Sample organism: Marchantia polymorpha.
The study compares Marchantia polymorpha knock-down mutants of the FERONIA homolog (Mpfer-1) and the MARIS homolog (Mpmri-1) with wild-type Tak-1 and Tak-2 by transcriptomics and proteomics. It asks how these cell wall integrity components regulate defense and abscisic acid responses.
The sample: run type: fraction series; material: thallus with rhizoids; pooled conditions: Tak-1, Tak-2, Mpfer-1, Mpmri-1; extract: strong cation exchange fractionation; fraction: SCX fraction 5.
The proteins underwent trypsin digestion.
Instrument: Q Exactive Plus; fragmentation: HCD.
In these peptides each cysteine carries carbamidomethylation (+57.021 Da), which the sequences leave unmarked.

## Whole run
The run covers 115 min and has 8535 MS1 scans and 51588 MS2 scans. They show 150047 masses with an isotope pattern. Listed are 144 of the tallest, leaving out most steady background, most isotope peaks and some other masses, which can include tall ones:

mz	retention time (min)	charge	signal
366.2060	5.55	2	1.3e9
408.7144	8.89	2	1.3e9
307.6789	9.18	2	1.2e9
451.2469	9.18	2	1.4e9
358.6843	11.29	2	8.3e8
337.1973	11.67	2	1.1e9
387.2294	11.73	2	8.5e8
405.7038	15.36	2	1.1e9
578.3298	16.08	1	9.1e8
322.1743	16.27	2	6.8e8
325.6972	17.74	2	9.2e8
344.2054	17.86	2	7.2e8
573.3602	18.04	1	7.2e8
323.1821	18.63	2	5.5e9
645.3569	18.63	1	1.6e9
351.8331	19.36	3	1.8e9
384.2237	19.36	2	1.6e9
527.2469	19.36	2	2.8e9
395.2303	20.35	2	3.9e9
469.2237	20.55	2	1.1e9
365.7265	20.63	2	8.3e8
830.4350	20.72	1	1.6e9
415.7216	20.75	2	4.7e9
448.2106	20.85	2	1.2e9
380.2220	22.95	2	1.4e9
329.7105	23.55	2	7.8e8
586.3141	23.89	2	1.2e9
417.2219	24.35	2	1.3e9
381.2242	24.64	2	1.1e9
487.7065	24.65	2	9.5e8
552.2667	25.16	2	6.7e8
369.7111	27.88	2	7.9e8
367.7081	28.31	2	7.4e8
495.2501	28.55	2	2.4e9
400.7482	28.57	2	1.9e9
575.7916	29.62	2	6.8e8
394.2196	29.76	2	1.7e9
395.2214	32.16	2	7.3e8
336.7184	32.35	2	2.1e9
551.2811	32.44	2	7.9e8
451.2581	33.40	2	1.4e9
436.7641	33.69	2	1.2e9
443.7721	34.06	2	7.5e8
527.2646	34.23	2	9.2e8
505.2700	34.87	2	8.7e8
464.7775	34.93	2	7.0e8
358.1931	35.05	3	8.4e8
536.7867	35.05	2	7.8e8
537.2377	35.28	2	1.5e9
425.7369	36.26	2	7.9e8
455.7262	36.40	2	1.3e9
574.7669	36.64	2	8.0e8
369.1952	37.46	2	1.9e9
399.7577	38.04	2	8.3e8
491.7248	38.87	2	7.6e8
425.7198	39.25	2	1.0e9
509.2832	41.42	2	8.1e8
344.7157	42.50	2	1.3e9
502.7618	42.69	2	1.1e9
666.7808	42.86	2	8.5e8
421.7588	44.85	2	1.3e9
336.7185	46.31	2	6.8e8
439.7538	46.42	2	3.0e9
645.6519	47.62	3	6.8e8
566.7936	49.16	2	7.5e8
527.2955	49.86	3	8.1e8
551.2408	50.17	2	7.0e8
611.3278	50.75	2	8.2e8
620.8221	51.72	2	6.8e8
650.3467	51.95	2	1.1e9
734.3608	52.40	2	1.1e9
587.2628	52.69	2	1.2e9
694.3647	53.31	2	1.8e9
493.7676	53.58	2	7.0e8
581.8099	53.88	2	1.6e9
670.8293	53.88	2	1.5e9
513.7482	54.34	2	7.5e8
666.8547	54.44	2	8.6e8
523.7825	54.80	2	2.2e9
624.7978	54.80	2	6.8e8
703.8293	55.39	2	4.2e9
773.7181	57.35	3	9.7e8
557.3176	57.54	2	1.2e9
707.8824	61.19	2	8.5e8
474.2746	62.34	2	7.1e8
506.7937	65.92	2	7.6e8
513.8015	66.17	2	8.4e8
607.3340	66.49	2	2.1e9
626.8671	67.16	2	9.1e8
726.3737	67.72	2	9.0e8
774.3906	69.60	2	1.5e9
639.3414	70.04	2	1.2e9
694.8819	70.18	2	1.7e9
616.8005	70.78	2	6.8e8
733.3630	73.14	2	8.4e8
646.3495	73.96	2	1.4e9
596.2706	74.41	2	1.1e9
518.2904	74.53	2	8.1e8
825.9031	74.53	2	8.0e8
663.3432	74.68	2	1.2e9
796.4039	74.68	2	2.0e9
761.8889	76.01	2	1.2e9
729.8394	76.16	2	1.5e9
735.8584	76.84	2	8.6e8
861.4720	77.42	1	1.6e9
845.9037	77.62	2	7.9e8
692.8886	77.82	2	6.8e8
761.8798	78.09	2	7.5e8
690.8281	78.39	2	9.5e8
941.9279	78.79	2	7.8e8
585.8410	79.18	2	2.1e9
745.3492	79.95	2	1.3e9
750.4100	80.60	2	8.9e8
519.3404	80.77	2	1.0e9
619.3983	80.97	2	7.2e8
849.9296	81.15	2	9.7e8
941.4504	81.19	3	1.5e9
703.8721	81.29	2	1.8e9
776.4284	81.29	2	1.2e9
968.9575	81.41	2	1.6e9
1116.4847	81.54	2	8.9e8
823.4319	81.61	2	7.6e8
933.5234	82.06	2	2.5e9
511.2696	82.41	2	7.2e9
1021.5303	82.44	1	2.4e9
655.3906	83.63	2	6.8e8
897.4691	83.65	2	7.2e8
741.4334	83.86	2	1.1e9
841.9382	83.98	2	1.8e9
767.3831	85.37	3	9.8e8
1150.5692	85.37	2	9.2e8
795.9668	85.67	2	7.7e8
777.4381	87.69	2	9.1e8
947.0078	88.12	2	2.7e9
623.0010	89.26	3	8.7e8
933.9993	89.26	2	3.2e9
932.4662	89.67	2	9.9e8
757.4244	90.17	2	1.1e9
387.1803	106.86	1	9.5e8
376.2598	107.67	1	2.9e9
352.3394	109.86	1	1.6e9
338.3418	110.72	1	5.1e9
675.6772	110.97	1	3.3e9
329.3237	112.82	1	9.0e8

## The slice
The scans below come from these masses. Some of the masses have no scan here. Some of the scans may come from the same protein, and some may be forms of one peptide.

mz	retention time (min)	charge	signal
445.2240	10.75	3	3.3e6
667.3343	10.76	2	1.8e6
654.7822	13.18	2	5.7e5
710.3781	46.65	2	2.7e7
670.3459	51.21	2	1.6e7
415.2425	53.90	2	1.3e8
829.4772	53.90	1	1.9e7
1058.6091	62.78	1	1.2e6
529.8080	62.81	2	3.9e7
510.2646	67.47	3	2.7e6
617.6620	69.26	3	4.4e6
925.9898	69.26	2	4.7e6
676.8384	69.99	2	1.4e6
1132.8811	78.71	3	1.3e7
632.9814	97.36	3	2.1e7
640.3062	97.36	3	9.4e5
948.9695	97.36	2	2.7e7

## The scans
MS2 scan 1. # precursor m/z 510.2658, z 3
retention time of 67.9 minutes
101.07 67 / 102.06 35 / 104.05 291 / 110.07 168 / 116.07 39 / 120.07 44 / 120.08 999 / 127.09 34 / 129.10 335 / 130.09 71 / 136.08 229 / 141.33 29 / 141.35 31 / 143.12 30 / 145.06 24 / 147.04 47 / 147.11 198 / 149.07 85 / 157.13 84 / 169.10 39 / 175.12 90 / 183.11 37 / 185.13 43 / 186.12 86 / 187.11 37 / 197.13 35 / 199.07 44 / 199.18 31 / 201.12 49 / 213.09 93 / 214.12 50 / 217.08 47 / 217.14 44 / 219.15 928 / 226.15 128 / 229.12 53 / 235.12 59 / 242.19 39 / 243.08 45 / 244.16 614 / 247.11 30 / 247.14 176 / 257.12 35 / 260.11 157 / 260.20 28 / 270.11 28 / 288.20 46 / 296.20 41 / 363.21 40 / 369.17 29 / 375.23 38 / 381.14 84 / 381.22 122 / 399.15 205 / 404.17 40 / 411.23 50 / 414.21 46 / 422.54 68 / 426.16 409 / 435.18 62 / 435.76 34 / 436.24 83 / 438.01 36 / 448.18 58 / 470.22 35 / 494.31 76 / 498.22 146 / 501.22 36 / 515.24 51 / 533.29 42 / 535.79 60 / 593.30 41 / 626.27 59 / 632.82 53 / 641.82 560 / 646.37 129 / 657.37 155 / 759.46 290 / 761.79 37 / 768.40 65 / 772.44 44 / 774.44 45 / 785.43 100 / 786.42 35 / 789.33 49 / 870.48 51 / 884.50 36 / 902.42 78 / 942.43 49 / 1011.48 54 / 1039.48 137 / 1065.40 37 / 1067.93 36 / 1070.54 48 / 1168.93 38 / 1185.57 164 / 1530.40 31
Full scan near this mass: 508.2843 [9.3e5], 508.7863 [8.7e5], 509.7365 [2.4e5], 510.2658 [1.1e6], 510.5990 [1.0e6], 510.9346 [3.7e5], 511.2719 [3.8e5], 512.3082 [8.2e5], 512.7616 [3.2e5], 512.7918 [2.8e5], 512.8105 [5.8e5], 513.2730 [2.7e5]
ID: none found

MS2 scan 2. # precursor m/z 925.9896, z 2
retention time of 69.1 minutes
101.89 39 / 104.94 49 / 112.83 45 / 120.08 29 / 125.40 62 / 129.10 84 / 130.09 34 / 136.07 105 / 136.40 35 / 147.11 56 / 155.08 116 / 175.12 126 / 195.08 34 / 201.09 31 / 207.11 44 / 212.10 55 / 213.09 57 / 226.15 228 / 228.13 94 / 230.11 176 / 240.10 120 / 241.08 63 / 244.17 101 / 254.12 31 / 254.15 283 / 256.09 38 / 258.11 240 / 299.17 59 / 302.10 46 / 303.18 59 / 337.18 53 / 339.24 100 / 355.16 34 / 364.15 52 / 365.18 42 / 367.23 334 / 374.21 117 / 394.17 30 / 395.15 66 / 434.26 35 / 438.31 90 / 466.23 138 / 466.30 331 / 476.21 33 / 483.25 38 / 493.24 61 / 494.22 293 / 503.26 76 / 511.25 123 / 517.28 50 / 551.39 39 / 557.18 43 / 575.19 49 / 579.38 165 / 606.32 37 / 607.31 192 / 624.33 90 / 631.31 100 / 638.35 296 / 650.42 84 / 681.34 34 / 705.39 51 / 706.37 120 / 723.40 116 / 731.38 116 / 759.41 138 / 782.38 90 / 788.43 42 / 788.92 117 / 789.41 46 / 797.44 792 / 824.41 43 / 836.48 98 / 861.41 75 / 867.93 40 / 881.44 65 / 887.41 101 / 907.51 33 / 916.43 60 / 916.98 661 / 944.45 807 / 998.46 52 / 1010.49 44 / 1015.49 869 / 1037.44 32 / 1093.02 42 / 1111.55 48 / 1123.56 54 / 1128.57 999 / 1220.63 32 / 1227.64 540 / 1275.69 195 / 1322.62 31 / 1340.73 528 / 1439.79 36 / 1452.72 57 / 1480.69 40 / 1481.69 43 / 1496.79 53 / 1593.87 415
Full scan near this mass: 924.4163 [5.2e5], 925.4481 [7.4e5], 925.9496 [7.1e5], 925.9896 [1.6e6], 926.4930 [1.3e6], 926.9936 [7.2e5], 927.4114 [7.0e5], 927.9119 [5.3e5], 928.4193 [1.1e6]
ID: QEPGVLVLAGQQQEAQR (prob. 0.99)
Source protein: hexokinase (AXG93_4134s1080, A0A176VHS6)
Fragment matches: y10 1128.57, y9 1015.49, y8 944.45, y15++ 797.44, parent-H2O++ 916.98, y11 1227.64, y12 1340.73, y15 1593.87, internal PGVL 367.23, internal PGVLV 466.30, b5-NH3 494.22, internal PGV 254.15, b2 258.11, b6-NH3 607.31, a2 230.11, internal PGVLVL 579.38, y1 175.12, b5 511.25, b7-NH3 706.37, b2-H2O 240.10, y3 374.21, y15-NH3++ 788.92, b7 723.40, internal PG 155.08, y5 631.31, b8 836.48, b6 624.33, y4 503.26, b4-NH3 395.15, b2-NH3 241.08, b5-H2O 493.24, y2 303.18, y9-NH3 998.46, b7-H2O 705.39, y10-NH3 1111.55, y15-H2O++ 788.43, a5 483.25, b6-H2O 606.32, y13 1439.79, b3 355.16, internal EA 201.09, b4-H2O 394.17

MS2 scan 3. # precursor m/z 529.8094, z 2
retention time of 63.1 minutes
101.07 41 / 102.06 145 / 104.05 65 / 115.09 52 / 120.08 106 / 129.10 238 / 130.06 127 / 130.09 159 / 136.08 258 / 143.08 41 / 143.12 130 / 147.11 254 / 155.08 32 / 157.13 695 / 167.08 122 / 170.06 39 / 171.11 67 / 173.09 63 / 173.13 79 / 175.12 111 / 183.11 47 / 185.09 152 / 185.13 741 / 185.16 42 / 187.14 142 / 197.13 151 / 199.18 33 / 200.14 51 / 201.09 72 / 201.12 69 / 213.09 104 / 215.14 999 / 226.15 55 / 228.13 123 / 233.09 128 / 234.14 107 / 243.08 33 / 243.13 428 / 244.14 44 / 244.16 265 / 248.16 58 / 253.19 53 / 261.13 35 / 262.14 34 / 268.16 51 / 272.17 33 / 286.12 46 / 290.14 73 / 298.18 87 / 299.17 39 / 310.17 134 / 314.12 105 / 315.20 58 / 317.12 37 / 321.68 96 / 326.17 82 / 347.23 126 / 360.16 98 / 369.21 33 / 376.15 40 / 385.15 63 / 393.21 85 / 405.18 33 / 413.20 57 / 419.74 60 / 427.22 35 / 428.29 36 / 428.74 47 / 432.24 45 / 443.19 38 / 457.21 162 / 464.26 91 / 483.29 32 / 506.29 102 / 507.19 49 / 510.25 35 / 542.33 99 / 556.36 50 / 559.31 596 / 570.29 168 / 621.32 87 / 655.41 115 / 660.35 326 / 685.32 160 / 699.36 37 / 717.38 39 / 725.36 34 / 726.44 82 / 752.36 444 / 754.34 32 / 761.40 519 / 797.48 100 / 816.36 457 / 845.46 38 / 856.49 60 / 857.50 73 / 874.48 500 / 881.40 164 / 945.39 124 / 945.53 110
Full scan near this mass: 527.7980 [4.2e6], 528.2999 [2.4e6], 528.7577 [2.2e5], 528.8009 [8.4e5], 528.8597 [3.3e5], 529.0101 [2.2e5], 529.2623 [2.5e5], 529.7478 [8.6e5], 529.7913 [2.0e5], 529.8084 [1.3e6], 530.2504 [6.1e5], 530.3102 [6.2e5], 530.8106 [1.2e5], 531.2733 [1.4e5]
ID: LALTTPDISK (prob. 0.99)
Source protein: hexokinase (AXG93_4134s1080, A0A176VHS6)
Fragment matches: b2 185.13, a2 157.13, y5 559.31, y7 761.40, y8 874.48, y6 660.35, y1 147.11, y1-H2O 129.10, y1-NH3 130.09, y3 347.23, y9 945.53, y2 234.14, y6-H2O++ 321.68, y9-H2O++ 464.26, internal PDI 326.17, internal PDIS 413.20, y8-H2O++ 428.74, internal TPDI 427.22

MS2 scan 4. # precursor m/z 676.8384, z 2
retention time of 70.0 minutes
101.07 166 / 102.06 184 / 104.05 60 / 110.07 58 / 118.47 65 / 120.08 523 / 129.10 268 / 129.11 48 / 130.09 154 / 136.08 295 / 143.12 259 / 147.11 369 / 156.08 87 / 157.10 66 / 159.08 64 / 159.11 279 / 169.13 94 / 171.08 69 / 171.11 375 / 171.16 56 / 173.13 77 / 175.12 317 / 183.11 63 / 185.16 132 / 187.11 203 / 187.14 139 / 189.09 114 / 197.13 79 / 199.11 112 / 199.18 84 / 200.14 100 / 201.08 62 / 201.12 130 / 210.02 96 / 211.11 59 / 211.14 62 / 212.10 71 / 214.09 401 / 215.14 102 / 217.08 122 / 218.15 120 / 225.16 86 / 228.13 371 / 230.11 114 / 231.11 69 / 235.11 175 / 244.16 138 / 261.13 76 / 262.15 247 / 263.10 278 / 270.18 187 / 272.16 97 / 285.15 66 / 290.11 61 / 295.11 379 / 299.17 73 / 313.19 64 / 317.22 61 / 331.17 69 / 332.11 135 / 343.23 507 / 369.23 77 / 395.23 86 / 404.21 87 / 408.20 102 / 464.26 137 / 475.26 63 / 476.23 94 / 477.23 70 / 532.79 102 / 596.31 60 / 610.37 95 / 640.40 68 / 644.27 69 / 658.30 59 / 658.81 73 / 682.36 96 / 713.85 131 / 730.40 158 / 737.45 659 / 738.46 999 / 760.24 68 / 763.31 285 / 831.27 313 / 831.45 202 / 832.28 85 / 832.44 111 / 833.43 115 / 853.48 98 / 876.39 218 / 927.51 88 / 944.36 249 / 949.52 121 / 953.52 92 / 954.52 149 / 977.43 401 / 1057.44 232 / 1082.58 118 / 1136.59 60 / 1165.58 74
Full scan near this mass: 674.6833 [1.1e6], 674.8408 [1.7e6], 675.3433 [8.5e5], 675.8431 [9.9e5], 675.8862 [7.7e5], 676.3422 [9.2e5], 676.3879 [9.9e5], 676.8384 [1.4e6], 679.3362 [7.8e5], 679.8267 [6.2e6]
ID: no confident match
Part of the spectrum fits: GLVQTDPPSIPVK (2+, m/z 675.89): y1 147.11, b2 171.11, b3 270.18, y3 343.23, y6 640.40, y7 737.45, y9 953.52

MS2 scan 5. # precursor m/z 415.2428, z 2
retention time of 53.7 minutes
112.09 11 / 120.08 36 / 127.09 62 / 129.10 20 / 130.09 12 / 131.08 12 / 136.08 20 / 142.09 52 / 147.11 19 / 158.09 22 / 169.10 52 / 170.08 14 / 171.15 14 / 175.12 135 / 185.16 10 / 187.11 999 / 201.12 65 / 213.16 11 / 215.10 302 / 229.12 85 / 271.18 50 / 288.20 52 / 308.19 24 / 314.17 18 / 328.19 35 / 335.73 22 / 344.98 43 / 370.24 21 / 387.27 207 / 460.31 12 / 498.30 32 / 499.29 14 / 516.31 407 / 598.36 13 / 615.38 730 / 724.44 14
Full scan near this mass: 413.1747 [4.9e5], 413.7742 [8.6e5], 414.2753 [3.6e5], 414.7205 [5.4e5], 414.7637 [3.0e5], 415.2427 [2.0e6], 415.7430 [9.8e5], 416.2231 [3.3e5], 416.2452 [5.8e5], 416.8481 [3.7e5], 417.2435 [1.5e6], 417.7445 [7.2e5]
ID: DVVEVLR (prob. 0.99)
Source protein: hexokinase (AXG93_4134s1080, A0A176VHS6)
Fragment matches: a2 187.11, y5 615.38, y4 516.31, b2 215.10, y3 387.27, y1 175.12, internal VE 229.12, internal VE-CO 201.12, y2 288.20, y2-NH3 271.18, internal VVE 328.19, y4-H2O 498.30, y5++ 308.19, y1-NH3 158.09, y3-NH3 370.24, b3 314.17, y5-NH3 598.36, internal VL 213.16, imm(R-NH3) 112.09, internal VL-CO 185.16

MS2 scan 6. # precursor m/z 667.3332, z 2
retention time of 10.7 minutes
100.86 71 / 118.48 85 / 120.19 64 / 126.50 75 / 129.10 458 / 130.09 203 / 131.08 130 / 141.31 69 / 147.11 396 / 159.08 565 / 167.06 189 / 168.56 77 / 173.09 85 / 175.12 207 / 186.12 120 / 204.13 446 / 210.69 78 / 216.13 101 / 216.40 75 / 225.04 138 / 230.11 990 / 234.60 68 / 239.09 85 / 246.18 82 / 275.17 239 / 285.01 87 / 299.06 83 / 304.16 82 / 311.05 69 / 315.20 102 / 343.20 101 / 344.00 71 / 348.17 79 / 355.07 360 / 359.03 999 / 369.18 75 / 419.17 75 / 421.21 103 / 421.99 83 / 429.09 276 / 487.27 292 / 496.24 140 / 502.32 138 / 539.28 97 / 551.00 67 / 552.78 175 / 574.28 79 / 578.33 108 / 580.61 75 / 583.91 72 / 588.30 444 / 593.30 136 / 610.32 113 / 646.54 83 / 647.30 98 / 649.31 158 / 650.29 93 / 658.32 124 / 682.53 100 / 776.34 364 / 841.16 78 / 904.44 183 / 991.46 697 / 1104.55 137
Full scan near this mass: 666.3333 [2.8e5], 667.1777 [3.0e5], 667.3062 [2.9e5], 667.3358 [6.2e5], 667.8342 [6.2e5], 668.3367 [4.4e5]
ID: SAALSKEDQEAGK (prob. 0.99)
Source protein: tRNA-binding domain-containing protein (AXG93_4118s1150, A0A176W0T3)
Fragment matches: b3 230.11, y9 991.46, b2 159.08, y1-H2O 129.10, y2 204.13, y11++ 588.30, y1 147.11, y7 776.34, y3 275.17, y1-NH3 130.09, y8 904.44, y10++ 552.78, y9++ 496.24, y10 1104.55, a2 131.08, parent-H2O++ 658.32, y2-H2O 186.12, a4 315.20, b4 343.20, internal SK 216.13, y6 647.30

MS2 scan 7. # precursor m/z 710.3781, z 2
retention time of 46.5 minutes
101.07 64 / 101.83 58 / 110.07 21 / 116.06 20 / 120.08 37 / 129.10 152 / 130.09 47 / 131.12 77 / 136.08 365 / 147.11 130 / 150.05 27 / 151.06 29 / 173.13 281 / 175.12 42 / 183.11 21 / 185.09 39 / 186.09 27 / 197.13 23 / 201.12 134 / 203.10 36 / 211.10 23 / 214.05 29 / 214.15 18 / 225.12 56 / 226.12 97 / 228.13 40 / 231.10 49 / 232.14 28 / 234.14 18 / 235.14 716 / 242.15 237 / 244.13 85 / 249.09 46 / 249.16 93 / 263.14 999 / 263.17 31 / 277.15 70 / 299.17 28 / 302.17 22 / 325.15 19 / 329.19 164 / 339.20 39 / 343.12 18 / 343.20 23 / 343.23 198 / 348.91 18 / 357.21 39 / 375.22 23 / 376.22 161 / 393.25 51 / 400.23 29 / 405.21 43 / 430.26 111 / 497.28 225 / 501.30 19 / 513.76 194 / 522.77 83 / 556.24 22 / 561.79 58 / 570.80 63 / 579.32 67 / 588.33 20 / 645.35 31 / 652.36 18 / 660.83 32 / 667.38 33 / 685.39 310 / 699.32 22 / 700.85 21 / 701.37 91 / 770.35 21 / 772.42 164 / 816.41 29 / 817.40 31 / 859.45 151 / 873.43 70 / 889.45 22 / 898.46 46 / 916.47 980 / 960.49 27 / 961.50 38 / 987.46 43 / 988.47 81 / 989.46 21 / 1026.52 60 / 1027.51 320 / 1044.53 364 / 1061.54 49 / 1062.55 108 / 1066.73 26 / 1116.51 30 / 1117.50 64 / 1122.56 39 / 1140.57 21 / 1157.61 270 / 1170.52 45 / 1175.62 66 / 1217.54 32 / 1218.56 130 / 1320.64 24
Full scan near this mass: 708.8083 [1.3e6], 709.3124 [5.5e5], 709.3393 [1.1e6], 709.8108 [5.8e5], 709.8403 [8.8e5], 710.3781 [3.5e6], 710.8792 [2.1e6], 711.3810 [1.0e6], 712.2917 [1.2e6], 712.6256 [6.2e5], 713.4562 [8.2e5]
ID: VYLQGSSPSASPVK (prob. 0.99)
Source protein: tRNA-binding domain-containing protein (AXG93_4118s1150, A0A176W0T3)
Fragment matches: b2 263.14, y10 916.47, a2 235.14, imm(Y) 136.08, y11 1044.53, y11-NH3 1027.51, y7 685.39, y12 1157.61, internal LQ 242.15, y3 343.23, y11-H2O++ 513.76, y8 772.42, b3 376.22, y1-H2O 129.10, y9 859.45, y1 147.11, y4 430.26, internal YL-CO 249.16, parent-H2O++ 701.37, y11++ 522.77, internal YL 277.15, y12++ 579.32, imm(Q) 101.07, y12-NH3++ 570.80, y11-H2O 1026.52, y1-NH3 130.09, y10-H2O 898.46, internal YLQ 405.21, internal SP 185.09, y7-H2O 667.38, y13++ 660.83, internal LQG 299.17, internal QG 186.09, y7++ 343.20, internal PV 197.13, y12-NH3 1140.57, y6 588.33, y5 501.30, internal LQ-CO 214.15

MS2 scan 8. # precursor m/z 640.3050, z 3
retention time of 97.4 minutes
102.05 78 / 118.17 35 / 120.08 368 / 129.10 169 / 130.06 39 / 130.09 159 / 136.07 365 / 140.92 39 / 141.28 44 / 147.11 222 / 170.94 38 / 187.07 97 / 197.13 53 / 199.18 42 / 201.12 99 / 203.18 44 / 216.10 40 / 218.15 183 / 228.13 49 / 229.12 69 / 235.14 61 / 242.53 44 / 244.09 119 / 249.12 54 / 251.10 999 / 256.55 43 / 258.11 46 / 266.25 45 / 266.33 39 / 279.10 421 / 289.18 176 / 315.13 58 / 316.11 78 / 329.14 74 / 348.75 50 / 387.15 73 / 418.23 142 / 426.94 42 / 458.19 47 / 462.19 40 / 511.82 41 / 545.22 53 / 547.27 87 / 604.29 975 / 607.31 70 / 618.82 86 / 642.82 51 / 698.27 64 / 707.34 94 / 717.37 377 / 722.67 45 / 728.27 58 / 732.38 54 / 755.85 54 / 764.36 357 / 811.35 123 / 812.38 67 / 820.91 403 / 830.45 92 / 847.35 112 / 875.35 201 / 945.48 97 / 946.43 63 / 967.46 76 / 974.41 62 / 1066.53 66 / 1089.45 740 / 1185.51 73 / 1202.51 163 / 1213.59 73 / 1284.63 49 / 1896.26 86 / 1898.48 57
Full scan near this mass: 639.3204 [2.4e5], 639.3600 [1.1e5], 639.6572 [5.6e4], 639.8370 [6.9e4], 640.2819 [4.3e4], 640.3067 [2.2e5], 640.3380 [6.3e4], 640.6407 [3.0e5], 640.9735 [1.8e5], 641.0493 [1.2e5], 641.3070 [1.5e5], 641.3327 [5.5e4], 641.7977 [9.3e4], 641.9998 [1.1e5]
ID: DYLNEAFVDLLGEEAAK and a sodium ion in place of a proton (+21.982 Da), position not fixed by the fragments (prob. 0.90)
Source protein: hexokinase (AXG93_4134s1080, A0A176VHS6)
Fragment matches: a2 251.10, y6 604.29, b9 1089.45, b2 279.10, y15++ 820.91, y7 717.37, imm(F) 120.08, imm(Y) 136.07, y14++ 764.36, y1 147.11, y2 218.15, y3 289.18, y1-H2O 129.10, b10 1202.51, y1-NH3 130.09, y4 418.23, internal NE 244.09, y2-NH3 201.12, internal GE 187.07, y13++ 707.34, y8 830.45, y5 547.27, imm(E) 102.05, internal GEE 316.11, y9 967.46, internal GEEA 387.15, b10-NH3 1185.51, y11 1213.59, y11++ 607.31, y15-NH3++ 812.38, y10 1066.53, internal NEA 315.13, y14-NH3++ 755.85, y12++ 642.82, y12 1284.63, internal LN 228.13, internal NEAF 462.19, internal NE-CO 216.10

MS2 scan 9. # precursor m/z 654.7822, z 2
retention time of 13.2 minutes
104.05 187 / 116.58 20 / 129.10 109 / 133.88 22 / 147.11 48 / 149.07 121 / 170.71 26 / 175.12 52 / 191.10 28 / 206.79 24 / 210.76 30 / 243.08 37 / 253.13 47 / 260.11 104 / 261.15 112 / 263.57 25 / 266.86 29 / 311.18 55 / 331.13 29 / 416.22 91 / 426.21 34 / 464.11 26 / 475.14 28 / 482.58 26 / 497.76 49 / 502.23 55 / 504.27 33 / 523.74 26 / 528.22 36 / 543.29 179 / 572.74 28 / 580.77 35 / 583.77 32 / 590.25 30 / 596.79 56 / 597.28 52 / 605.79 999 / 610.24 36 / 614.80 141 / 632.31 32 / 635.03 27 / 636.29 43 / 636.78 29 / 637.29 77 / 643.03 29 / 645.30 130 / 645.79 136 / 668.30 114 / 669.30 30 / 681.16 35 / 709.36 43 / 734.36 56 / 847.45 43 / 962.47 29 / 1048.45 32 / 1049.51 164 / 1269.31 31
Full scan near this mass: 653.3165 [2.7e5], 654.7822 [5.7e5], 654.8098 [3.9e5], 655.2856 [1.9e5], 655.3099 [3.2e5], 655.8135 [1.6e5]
ID: unidentified

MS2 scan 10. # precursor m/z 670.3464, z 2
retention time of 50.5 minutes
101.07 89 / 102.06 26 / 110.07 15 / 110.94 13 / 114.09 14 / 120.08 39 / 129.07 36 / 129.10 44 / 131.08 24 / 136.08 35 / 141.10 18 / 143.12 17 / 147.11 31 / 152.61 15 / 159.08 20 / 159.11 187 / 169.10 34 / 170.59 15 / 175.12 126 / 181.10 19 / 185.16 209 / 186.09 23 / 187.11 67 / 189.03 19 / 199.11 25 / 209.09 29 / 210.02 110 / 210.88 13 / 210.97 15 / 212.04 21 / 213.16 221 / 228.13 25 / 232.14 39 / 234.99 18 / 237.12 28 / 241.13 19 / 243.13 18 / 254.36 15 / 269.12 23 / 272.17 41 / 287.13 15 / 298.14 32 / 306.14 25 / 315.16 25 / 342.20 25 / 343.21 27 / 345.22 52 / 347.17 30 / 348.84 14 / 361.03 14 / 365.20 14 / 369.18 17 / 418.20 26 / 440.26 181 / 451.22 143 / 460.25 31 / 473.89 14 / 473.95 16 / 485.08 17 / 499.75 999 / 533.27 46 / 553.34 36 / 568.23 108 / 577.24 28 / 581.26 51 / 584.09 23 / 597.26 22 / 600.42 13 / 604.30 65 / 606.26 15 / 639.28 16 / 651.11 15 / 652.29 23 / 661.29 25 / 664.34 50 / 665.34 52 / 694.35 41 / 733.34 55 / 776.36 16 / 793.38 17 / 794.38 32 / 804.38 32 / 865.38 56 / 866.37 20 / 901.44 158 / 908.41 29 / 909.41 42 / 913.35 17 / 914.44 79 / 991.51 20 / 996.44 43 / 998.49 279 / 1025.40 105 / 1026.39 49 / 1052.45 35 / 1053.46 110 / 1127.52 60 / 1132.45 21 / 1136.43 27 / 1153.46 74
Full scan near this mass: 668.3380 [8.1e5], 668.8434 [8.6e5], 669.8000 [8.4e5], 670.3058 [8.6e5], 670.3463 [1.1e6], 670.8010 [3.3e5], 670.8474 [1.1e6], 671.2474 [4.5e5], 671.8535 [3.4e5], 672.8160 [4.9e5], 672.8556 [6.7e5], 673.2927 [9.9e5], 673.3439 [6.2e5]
ID: VLEPPAEASVGDR (prob. 0.99)
Source protein: tRNA-binding domain-containing protein (AXG93_4118s1150, A0A176W0T3)
Fragment matches: y10++ 499.75, y10 998.49, b2 213.16, a2 185.16, internal SV-CO 159.11, y9 901.44, y9++ 451.22, y1 175.12, internal SV 187.11, y6 604.30, y11 1127.52, y7 733.34, y5 533.27, internal PA 169.10, y8 804.38, internal PAE 298.14, y3 347.17, imm(E) 102.06, b3 342.20, internal ASVG 315.16, internal AS-CO 131.08, internal AS 159.08, internal PA-CO 141.10, internal LE 243.13
Looks chimeric with: GAGTGSDEGFDLGR (2+, m/z 669.80): b2 129.07, b3 186.09, y2 232.14, b4 287.13, y3 345.22, y4 460.25, y6 664.34, y7 793.38, y8 908.41

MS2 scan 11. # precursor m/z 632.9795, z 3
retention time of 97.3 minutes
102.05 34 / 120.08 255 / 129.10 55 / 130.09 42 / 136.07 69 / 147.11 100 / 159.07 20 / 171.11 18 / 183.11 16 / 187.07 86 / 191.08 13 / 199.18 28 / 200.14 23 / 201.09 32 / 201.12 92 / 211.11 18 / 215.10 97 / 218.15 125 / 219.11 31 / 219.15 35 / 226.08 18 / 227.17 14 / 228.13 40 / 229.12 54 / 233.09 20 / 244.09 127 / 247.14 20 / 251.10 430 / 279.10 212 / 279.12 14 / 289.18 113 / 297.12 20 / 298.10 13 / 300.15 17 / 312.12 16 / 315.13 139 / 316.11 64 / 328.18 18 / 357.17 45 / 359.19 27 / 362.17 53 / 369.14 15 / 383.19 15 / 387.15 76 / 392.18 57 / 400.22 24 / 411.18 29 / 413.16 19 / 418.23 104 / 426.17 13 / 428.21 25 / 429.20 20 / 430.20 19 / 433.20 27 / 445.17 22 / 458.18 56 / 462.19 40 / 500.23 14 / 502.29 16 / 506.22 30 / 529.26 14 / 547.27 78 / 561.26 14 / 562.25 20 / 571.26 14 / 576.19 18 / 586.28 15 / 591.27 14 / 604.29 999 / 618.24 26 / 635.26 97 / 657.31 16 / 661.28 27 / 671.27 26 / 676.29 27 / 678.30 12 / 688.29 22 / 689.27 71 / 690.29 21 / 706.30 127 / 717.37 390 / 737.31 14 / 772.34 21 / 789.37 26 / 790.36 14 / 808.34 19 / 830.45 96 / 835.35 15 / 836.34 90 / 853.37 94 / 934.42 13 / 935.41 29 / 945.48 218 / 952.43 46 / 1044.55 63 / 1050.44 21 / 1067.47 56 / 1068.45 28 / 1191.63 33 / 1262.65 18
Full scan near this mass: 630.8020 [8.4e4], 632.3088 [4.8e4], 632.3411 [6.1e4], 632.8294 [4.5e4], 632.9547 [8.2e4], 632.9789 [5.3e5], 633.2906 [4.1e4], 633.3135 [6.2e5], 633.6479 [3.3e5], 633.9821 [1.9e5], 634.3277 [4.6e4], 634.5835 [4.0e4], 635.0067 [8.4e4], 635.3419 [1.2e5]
Relative to scan 8, the neutral mass is about 21.98 Da lighter. The peaks in common include scan 8's y1, y2, y3, y4, y5, y6, y7 and y8. Shifted by that mass: scan 8's b9 to 1067.47, y9 to 945.48, y10 to 1044.55, y12 to 1262.65.
ID: DYLNEAFVDLLGEEAAK (prob. 0.99)
Source protein: hexokinase (AXG93_4134s1080, A0A176VHS6)
Fragment matches: y6 604.29, a2 251.10, y7 717.37, imm(F) 120.08, y9 945.48, b2 279.10, internal NEA 315.13, b6 706.30, internal NE 244.09, y2 218.15, y3 289.18, y4 418.23, y1 147.11, b5 635.26, internal VD 215.10, y8 830.45, b7 853.37, y2-NH3 201.12, b7-NH3 836.34, internal GE 187.07, y5 547.27, internal GEEA 387.15, b6-NH3 689.27, imm(Y) 136.07, internal GEE 316.11, y10 1044.55, b3 392.18, b9 1067.47, y1-H2O 129.10, internal DL 229.12, internal FVD 362.17, b8 952.43, internal LNE 357.17, y1-NH3 130.09, internal LN 228.13, internal NEAF 462.19, internal FV-CO 219.15, imm(E) 102.05, internal EA 201.09, internal AF 219.11, b4 506.22, b8-NH3 935.41, internal LL-CO 199.18, y7++ 359.19, internal AFVD 433.20, b5-NH3 618.24, internal LNEA 428.21, y4-H2O 400.22, y2-H2O 200.14, b6-H2O 688.29, b9-NH3 1050.44, internal NEA-H2O 297.12, internal FV 247.14, internal GE-CO 159.07, internal VDL 328.18, internal NE-H2O 226.08, y12 1262.65, internal LG 171.11, internal LGE 300.15, b7-H2O 835.35, y6-H2O 586.28, internal LL 227.17, y5-H2O 529.26, internal GEE-H2O 298.10, b8-H2O 934.42, a6 678.30

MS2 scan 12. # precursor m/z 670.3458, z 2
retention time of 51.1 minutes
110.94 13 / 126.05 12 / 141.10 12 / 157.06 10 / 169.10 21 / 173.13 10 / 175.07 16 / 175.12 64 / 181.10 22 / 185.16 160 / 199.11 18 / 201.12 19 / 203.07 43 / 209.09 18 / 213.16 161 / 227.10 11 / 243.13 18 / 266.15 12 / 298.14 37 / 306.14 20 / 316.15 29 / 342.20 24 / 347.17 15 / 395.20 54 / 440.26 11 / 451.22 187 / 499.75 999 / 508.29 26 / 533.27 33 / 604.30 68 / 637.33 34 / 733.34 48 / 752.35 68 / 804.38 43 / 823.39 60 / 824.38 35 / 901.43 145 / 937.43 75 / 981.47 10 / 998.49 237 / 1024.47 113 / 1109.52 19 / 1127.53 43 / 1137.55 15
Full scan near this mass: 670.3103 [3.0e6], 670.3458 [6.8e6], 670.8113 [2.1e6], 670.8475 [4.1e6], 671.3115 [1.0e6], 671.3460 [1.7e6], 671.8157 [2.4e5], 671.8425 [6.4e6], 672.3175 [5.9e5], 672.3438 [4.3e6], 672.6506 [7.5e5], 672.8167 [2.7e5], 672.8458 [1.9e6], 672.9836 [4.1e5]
The same precursor as scan 10. Shared peaks include that scan's y6, y7, y8, y9, y9++, y10, y10++ and y11.
ID: VLEPPAEASVGDR (prob. 0.99)
Source protein: tRNA-binding domain-containing protein (AXG93_4118s1150, A0A176W0T3)
Fragment matches: y10++ 499.75, y10 998.49, y9++ 451.22, b2 213.16, a2 185.16, y9 901.43, y6 604.30, y1 175.12, y7 733.34, y11 1127.53, y8 804.38, internal PAE 298.14, y5 533.27, b3 342.20, internal PA 169.10, y11-H2O 1109.52, internal EP-H2O 209.09, internal LE 243.13, internal EP-CO 199.11, y3 347.17, internal PPA 266.15, internal PA-CO 141.10, internal EP 227.10, y10-NH3 981.47

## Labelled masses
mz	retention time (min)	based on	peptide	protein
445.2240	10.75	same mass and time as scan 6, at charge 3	SAALSKEDQEAGK	tRNA-binding domain-containing protein (A0A176W0T3)
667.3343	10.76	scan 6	SAALSKEDQEAGK	tRNA-binding domain-containing protein (A0A176W0T3)
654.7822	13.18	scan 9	unknown	-
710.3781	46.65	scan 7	VYLQGSSPSASPVK	tRNA-binding domain-containing protein (A0A176W0T3)
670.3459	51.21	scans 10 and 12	VLEPPAEASVGDR	tRNA-binding domain-containing protein (A0A176W0T3)
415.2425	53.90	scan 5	DVVEVLR	hexokinase (A0A176VHS6)
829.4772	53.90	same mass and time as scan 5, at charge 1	DVVEVLR	hexokinase (A0A176VHS6)
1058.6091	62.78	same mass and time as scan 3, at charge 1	LALTTPDISK	hexokinase (A0A176VHS6)
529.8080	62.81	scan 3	LALTTPDISK	hexokinase (A0A176VHS6)
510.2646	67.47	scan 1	unknown	-
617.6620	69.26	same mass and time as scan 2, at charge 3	QEPGVLVLAGQQQEAQR	hexokinase (A0A176VHS6)
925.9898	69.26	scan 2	QEPGVLVLAGQQQEAQR	hexokinase (A0A176VHS6)
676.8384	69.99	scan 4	unknown	-
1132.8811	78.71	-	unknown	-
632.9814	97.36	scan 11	DYLNEAFVDLLGEEAAK	hexokinase (A0A176VHS6)
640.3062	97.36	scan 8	DYLNEAFVDLLGEEAAK + a sodium ion in place of a proton (+21.982 Da) (site open)	hexokinase (A0A176VHS6)
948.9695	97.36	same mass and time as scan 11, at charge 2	DYLNEAFVDLLGEEAAK	hexokinase (A0A176VHS6)

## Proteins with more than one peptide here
- Scans 2, 3, 5, 8 and 11: 4 peptides of hexokinase (AXG93_4134s1080, A0A176VHS6). These scans cover residues 71-87, 253-259, 400-409 and 498-514 of its 776 residues.
- Scans 6, 7, 10 and 12: 3 peptides of tRNA-binding domain-containing protein (AXG93_4118s1150, A0A176W0T3). These scans cover residues 90-102 and 239-265 of its 312 residues.